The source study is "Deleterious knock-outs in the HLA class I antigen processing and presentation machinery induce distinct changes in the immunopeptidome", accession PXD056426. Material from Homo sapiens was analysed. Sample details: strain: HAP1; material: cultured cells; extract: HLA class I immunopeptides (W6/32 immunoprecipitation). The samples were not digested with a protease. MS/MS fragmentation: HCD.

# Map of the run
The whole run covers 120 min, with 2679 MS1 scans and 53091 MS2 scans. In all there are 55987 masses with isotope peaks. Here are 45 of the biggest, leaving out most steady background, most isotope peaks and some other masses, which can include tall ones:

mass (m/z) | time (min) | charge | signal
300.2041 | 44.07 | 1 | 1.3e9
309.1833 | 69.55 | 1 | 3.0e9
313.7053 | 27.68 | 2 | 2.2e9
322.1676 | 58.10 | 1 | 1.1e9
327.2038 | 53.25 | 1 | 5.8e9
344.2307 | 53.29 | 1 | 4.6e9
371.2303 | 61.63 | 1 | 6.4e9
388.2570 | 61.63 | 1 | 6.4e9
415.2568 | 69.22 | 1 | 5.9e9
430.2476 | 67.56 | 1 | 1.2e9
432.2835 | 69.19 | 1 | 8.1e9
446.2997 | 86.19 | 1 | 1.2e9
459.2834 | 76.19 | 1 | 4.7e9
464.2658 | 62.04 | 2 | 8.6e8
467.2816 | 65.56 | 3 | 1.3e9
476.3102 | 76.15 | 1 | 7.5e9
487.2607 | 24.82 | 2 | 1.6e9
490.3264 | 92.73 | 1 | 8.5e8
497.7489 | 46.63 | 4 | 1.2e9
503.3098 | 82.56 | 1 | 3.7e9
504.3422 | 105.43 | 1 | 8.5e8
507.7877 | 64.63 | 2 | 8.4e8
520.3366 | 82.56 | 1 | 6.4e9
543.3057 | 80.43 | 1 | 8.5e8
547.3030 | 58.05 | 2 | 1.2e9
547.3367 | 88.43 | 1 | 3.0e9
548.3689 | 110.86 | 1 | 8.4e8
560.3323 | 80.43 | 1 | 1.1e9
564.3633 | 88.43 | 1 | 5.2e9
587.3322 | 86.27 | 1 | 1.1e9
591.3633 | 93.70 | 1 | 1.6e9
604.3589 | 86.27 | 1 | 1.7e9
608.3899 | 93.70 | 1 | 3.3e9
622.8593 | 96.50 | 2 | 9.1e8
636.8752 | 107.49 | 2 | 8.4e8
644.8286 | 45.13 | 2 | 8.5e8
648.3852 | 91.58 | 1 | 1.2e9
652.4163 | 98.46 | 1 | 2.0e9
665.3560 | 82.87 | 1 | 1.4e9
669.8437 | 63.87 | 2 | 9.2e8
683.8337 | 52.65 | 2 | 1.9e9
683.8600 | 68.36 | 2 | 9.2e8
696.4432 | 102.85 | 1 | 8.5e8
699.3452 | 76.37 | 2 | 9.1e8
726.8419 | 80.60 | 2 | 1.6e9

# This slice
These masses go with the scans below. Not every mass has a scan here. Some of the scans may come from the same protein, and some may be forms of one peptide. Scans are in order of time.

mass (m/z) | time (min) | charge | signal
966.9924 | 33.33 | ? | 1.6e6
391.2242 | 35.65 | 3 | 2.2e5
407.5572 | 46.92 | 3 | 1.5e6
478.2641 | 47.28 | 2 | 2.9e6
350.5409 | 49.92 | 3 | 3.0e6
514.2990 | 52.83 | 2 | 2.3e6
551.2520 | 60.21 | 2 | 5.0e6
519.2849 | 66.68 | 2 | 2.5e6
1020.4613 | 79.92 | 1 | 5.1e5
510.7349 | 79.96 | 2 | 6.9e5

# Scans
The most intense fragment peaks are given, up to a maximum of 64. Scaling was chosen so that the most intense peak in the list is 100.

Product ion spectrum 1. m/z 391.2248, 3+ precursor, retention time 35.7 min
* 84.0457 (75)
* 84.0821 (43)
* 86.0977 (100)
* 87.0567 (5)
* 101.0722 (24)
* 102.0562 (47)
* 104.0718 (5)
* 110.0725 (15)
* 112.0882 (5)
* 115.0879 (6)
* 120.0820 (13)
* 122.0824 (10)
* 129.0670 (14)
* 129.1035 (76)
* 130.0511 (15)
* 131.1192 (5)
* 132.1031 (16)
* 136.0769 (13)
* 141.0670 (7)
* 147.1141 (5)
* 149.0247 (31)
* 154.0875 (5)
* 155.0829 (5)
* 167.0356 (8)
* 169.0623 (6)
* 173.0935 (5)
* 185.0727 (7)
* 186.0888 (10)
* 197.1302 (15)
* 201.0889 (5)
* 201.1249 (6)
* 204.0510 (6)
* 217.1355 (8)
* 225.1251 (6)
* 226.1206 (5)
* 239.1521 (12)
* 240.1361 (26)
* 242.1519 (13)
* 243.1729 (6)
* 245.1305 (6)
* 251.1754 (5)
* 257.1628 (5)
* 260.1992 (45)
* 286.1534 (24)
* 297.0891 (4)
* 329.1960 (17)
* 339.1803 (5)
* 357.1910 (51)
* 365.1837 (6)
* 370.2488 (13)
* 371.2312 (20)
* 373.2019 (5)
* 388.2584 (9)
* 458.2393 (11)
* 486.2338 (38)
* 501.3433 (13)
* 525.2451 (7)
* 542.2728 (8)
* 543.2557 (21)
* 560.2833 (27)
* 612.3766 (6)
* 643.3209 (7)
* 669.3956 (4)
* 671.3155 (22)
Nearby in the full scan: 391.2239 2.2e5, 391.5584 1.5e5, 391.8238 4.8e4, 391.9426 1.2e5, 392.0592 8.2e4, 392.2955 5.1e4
ID: REAEGQLQKL
Reliability: firm
Source protein: Plectin (PLEC, Q15149)
Peak annotations: 132.1031 y1, 260.1992 y2, 388.2584 y3, 501.3433 y4, 251.1754 y4²⁺, 286.1534 b2, 357.1910 b3, 486.2338 b4, 543.2557 b5, 671.3155 b6, 243.1729 y2-NH3, 370.2488 y3-H2O, 371.2312 y3-NH3, 612.3766 y5-NH3, 669.3956 y6-NH3, 339.1803 b3-H2O, 525.2451 b5-H2O, 329.1960 a3, 458.2393 a4, 643.3209 a6, 84.0457 Imm-E-H2O, 84.0821 Imm-K-NH3, 86.0977 Imm-L/I, 101.0722 Imm-Q, 102.0562 Imm-E, 112.0882 Imm-R-NH3

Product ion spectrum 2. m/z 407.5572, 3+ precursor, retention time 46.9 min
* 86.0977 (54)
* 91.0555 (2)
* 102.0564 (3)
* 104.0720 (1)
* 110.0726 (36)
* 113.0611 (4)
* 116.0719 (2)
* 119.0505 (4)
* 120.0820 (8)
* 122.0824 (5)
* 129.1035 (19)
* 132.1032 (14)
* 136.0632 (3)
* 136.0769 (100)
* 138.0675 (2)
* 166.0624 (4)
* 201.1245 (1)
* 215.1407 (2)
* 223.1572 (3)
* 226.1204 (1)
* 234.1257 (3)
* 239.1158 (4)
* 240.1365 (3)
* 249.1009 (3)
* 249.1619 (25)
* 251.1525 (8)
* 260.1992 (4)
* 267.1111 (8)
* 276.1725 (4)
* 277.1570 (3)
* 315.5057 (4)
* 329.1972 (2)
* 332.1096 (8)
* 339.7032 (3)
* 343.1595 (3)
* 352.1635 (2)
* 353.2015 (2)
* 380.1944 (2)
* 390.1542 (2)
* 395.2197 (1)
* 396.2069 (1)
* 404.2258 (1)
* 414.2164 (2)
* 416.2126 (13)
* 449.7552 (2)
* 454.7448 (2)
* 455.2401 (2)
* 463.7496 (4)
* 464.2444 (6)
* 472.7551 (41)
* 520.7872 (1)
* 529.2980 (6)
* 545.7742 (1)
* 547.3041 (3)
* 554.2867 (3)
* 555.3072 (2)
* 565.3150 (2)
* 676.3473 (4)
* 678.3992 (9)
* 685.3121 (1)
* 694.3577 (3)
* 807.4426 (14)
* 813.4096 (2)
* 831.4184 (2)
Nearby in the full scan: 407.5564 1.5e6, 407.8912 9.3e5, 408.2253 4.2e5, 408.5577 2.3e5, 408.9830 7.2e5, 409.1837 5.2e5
ID: YLHEFRDKL
Reliability: firm
Source protein: Cyclin-dependent kinase inhibitor 3 (CDKN3, Q16667)
Peak annotations: 132.1032 y1, 260.1992 y2, 678.3992 y5, 339.7032 y5²⁺, 807.4426 y6, 404.2258 y6²⁺, 472.7551 y7²⁺, 315.5057 y7³⁺, 529.2980 y8²⁺, 353.2015 y8³⁺, 277.1570 b2, 414.2164 b3, 395.2197 y6-H2O²⁺, 463.7496 y7-H2O²⁺, 464.2444 y7-NH3²⁺, 520.7872 y8-NH3²⁺, 396.2069 b3-H2O, 249.1619 a2, 223.1572 int. LH-CO, 239.1158 int. HE-CO, 249.1009 int. HE-H2O, 251.1525 int. LH, 267.1111 int. HE, 380.1944 int. LHE, 547.3041 int. FRDK, 86.0977 Imm-L/I, 102.0564 Imm-E, 110.0726 Imm-H, 120.0820 Imm-F, 136.0769 Imm-Y

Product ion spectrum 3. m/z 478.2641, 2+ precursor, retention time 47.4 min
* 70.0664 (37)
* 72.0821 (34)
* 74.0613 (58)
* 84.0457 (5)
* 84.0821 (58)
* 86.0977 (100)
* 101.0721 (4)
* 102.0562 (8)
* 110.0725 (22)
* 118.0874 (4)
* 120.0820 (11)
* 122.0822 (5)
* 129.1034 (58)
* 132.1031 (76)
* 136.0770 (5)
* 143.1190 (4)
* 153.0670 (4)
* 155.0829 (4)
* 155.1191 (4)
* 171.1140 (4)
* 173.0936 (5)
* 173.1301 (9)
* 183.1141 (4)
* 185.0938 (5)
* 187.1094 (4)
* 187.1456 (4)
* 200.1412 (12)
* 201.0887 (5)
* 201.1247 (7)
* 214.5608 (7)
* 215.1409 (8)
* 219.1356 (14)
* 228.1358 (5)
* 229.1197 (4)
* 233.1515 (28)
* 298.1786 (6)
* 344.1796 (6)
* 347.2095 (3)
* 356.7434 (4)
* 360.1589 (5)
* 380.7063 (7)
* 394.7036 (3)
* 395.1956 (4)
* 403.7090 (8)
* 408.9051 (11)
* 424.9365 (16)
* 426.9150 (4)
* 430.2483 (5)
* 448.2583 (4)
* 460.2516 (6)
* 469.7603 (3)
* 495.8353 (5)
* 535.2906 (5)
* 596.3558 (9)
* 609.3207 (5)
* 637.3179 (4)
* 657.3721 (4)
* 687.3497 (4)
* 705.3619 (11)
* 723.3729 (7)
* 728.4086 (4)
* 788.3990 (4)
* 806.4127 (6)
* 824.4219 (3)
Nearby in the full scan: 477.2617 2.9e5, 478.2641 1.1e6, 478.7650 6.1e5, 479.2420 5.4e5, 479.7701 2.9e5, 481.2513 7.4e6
ID: KAFTSSTTL
Reliability: firm
Source protein: Zinc finger protein 721 (ZNF721, Q8TF20)
Peak annotations: 132.1031 y1, 233.1515 y2, 200.1412 b2, 347.2095 b3, 448.2583 b4, 535.2906 b5, 723.3729 b7, 824.4219 b8, 215.1409 y2-H2O, 183.1141 b2-NH3, 430.2483 b4-H2O, 705.3619 b7-H2O, 806.4127 b8-H2O, 403.7090 b8-H2O²⁺, 74.0613 Imm-T, 84.0821 Imm-K-NH3, 86.0977 Imm-L/I, 120.0820 Imm-F

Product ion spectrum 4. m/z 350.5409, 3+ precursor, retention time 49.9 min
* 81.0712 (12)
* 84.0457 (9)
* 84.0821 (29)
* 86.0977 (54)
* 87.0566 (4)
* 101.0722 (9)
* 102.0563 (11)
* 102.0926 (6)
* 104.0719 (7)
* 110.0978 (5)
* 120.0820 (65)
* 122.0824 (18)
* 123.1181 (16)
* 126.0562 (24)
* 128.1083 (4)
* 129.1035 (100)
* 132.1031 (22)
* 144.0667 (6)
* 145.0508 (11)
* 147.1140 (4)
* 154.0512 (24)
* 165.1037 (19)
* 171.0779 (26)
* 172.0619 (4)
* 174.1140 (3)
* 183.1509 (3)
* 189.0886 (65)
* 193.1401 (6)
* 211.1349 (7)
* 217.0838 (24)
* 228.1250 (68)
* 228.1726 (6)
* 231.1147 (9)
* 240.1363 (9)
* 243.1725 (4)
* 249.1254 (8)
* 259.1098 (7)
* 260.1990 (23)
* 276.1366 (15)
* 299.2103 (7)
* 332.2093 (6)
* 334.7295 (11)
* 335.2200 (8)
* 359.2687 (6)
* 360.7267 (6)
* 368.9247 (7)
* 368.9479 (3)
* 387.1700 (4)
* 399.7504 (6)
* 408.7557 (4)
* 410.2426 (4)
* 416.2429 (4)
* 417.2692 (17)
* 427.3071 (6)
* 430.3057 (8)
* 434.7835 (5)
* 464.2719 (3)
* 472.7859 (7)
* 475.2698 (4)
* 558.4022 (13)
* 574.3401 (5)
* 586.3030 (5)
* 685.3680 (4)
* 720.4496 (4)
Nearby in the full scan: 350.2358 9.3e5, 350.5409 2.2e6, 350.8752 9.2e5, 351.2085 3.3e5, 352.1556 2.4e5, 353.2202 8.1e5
ID: SEFQKAVKL
Reliability: firm
Source protein: ER degradation-enhancing alpha-mannosidase-like protein 1 (EDEM1, Q92611)
Peak annotations: 132.1031 y1, 260.1990 y2, 359.2687 y3, 430.3057 y4, 558.4022 y5, 417.2692 y7²⁺, 217.0838 b2, 243.1725 y2-NH3, 335.2200 y6-NH3²⁺, 408.7557 y7-NH3²⁺, 472.7859 y8-H2O²⁺, 189.0886 a2, 299.2103 int. KAV, 427.3071 int. KAVK, 475.2698 int. FQKA, 84.0457 Imm-E-H2O, 84.0821 Imm-K-NH3, 86.0977 Imm-L/I, 101.0722 Imm-Q, 102.0563 Imm-E, 120.0820 Imm-F

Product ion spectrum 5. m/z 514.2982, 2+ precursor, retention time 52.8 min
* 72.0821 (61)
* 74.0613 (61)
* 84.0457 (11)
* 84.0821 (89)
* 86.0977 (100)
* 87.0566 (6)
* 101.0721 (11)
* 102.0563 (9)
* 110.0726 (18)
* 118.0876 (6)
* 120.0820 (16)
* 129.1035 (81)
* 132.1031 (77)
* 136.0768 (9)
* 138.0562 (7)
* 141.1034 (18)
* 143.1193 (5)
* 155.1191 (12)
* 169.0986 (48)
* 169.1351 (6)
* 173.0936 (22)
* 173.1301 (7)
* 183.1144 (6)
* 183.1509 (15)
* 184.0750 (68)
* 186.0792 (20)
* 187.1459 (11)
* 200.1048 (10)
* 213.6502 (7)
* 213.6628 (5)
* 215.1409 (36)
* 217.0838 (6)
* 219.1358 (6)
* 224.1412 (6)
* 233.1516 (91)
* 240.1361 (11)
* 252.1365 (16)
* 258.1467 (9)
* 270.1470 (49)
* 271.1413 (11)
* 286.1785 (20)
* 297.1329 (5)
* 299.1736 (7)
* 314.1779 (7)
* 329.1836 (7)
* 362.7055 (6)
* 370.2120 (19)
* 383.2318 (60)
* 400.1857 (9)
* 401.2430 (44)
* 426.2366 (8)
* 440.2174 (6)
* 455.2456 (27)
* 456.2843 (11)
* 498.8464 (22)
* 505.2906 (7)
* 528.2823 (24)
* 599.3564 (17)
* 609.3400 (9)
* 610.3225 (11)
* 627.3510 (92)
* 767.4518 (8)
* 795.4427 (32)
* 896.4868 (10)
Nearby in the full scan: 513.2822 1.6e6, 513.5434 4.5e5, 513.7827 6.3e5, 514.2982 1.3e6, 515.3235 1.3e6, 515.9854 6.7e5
ID: KEAQAVPATL
Reliability: firm
Source protein: Plectin (PLEC, Q15149)
Peak annotations: 132.1031 y1, 233.1516 y2, 401.2430 y4, 258.1467 b2, 329.1836 b3, 528.2823 b5, 627.3510 b6, 314.1779 b6²⁺, 362.7055 b7²⁺, 795.4427 b8, 896.4868 b9, 215.1409 y2-H2O, 286.1785 y3-H2O, 383.2318 y4-H2O, 240.1361 b2-H2O, 440.2174 b4-NH3, 609.3400 b6-H2O, 610.3225 b6-NH3, 599.3564 a6, 767.4518 a8, 505.2906 parent-H2O²⁺, 141.1034 int. PA-CO, 169.0986 int. PA, 173.0936 int. AT, 200.1048 int. AQ, 252.1365 int. PAT-H2O, 270.1470 int. PAT, 271.1413 int. AQA, 299.1736 int. QAV, 370.2120 int. AQAV, 400.1857 int. EAQA, 72.0821 Imm-V, 74.0613 Imm-T, 84.0457 Imm-E-H2O, 84.0821 Imm-K-NH3, 86.0977 Imm-L/I, 101.0721 Imm-Q, 102.0563 Imm-E

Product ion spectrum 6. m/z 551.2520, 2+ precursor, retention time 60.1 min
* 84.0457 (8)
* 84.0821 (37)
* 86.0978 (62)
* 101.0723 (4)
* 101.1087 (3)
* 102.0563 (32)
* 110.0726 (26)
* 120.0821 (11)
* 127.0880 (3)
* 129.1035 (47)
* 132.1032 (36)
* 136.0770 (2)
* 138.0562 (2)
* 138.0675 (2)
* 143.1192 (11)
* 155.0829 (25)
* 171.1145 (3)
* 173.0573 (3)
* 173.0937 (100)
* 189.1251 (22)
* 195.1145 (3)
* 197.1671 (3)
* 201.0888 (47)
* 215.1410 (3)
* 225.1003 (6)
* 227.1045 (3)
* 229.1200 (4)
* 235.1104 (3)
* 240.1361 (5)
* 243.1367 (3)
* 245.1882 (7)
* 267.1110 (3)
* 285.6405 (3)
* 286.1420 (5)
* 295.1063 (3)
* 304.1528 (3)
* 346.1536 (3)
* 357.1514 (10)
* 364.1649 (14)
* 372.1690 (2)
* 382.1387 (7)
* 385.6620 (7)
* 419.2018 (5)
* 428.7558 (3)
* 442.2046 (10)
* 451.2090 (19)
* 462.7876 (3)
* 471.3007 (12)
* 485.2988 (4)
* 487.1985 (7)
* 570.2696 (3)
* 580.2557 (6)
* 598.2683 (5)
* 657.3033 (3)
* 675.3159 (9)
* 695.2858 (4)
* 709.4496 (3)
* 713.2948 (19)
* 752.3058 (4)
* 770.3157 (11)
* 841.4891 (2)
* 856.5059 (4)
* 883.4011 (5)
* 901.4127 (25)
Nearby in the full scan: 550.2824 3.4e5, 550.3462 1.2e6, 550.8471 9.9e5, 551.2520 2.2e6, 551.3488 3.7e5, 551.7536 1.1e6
ID: AEPEHSFDGL
Reliability: firm
Source protein: Plectin (PLEC, Q15149)
Peak annotations: 132.1032 y1, 189.1251 y2, 304.1528 y3, 675.3159 y6, 901.4127 y8, 201.0888 b2, 171.1145 y2-H2O, 286.1420 y3-H2O, 657.3033 y6-H2O, 883.4011 y8-H2O, 442.2046 y8-H2O²⁺, 173.0937 a2, 173.0573 int. DG, 225.1003 int. HS, 227.1045 int. EP, 235.1104 int. SF, 267.1110 int. EH, 346.1536 int. PEH-H2O, 364.1649 int. PEH, 372.1690 int. HSF, 487.1985 int. HSFD, 598.2683 int. PEHSF, 713.2948 int. PEHSFD, 84.0457 Imm-E-H2O, 86.0978 Imm-L/I, 102.0563 Imm-E, 110.0726 Imm-H, 120.0821 Imm-F

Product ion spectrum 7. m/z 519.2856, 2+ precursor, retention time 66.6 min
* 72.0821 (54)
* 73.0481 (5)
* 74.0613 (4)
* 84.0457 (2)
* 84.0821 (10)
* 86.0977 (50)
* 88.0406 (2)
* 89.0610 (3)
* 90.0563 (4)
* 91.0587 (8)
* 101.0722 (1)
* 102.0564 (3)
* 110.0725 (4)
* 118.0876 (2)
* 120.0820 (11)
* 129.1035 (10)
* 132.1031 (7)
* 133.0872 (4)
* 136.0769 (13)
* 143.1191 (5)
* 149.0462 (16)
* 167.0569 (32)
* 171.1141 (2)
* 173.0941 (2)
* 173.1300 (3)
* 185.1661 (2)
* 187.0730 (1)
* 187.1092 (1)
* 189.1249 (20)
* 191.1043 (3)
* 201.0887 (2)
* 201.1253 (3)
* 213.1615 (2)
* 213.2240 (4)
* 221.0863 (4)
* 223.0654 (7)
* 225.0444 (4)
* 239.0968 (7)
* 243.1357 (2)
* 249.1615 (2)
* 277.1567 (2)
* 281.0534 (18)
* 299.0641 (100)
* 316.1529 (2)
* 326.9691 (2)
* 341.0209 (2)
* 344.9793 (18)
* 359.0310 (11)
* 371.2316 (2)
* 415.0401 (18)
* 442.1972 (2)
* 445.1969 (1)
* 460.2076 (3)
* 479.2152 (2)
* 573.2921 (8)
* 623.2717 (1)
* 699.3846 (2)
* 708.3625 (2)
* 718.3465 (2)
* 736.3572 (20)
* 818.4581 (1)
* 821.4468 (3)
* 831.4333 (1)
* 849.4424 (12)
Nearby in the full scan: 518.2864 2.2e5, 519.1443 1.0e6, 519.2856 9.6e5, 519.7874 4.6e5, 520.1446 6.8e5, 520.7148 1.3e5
ID: KESDIYIVA
Reliability: firm
Source protein: Serine/threonine-protein kinase RIO2 (RIOK2, Q9BVS4)
Peak annotations: 90.0563 y1, 189.1249 y2, 460.2076 b4, 573.2921 b5, 736.3572 b6, 849.4424 b7, 171.1141 y2-H2O, 442.1972 b4-H2O, 718.3465 b6-H2O, 831.4333 b7-H2O, 708.3625 a6, 821.4468 a7, 316.1529 int. SDI, 445.1969 int. ESDI, 479.2152 int. SDIY, 72.0821 Imm-V, 84.0457 Imm-E-H2O, 84.0821 Imm-K-NH3, 86.0977 Imm-L/I, 88.0406 Imm-D, 102.0564 Imm-E, 136.0769 Imm-Y

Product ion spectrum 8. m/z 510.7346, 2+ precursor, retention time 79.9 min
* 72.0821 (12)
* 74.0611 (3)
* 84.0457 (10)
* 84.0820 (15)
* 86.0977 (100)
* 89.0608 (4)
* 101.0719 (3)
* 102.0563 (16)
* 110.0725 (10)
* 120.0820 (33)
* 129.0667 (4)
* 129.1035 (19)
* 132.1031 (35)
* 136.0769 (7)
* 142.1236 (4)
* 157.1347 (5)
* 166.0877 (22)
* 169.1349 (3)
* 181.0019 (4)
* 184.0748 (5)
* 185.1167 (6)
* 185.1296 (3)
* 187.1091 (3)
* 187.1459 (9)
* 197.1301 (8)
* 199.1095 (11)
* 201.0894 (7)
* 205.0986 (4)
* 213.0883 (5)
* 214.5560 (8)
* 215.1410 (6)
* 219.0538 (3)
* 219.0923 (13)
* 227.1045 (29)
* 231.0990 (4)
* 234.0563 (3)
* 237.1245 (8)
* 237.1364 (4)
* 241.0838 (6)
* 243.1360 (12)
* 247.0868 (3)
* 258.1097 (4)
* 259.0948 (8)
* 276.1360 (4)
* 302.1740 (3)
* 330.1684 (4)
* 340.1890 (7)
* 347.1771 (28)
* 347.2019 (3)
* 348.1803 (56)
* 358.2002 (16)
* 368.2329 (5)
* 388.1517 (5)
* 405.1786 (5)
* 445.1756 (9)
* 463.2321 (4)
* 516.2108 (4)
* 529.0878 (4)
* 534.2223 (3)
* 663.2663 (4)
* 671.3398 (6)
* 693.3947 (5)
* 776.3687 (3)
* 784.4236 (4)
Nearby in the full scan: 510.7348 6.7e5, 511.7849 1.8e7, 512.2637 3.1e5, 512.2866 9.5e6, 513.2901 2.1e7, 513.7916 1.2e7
ID: EEFGAEPEL
Reliability: firm
Source protein: Galactokinase (GALK1, P51570)
Peak annotations: 132.1031 y1, 358.2002 y3, 259.0948 b2, 534.2223 b5, 663.2663 b6, 243.1360 y2-H2O, 340.1890 y3-H2O, 241.0838 b2-H2O, 388.1517 b3-H2O, 445.1756 b4-H2O, 516.2108 b5-H2O, 102.0563 a1, 231.0990 a2, 258.1097 int. GAE, 276.1360 int. FGA, 405.1786 int. EFGA, 84.0457 Imm-E-H2O, 86.0977 Imm-L/I, 120.0820 Imm-F

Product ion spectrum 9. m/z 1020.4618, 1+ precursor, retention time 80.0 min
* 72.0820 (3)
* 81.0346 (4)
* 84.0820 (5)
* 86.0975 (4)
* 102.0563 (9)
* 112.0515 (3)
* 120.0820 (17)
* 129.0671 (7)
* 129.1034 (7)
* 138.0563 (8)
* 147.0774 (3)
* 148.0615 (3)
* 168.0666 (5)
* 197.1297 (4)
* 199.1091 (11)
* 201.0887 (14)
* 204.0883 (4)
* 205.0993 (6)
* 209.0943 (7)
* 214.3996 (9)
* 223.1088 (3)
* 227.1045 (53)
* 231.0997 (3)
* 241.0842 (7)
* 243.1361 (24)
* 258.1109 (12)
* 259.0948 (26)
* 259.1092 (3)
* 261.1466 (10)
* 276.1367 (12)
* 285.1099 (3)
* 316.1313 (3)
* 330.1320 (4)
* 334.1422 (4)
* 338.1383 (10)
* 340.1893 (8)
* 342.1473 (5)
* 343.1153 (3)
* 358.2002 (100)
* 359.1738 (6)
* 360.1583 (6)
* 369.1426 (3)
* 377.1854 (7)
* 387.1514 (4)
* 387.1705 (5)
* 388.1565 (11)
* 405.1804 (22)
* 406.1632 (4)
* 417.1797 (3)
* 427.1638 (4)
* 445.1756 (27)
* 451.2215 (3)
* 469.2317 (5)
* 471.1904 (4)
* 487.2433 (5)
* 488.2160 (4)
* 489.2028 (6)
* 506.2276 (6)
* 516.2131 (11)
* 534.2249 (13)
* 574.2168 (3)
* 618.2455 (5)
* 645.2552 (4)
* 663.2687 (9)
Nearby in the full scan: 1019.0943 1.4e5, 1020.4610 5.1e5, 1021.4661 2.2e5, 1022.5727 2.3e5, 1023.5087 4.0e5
Same neutral mass as scan 8, at another charge and at about the same time. Recurring here: that scan's b2, b5, b6 and y3.
ID: EEFGAEPEL
Reliability: firm
Source protein: Galactokinase (GALK1, P51570)
Peak annotations: 261.1466 y2, 358.2002 y3, 487.2433 y4, 259.0948 b2, 406.1632 b3, 534.2249 b5, 663.2687 b6, 243.1361 y2-H2O, 340.1893 y3-H2O, 469.2317 y4-H2O, 445.1756 b4-H2O, 516.2131 b5-H2O, 645.2552 b6-H2O, 102.0563 a1, 231.0997 a2, 506.2276 a5, 129.0671 int. GA, 199.1091 int. EP-CO, 201.0887 int. AE, 205.0993 int. FG, 209.0943 int. EP-H2O, 227.1045 int. EP, 258.1109 int. GAE, 276.1367 int. FGA, 316.1313 int. EFG-H2O, 334.1422 int. EFG, 405.1804 int. EFGA, 86.0975 Imm-L/I, 120.0820 Imm-F, 259.1092 int. GAE+i

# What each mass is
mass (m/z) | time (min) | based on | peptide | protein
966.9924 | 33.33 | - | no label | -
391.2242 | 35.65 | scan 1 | REAEGQLQKL | PLEC
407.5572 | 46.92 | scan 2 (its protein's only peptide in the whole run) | YLHEFRDKL | CDKN3 (rests on one peptide)
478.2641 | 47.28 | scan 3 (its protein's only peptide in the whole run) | KAFTSSTTL | ZNF721 (rests on one peptide)
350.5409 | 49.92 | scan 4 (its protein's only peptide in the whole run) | SEFQKAVKL | EDEM1 (rests on one peptide)
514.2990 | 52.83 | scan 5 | KEAQAVPATL | PLEC
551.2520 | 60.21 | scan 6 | AEPEHSFDGL | PLEC
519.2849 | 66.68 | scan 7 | KESDIYIVA | RIOK2
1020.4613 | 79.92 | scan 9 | EEFGAEPEL | GALK1
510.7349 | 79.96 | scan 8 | EEFGAEPEL | GALK1

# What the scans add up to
- Scans 1, 5 and 6: 3 peptides of Plectin (PLEC, Q15149). These scans cover residues 869-878, 1250-1259 and 2777-2786 of its 4684 residues.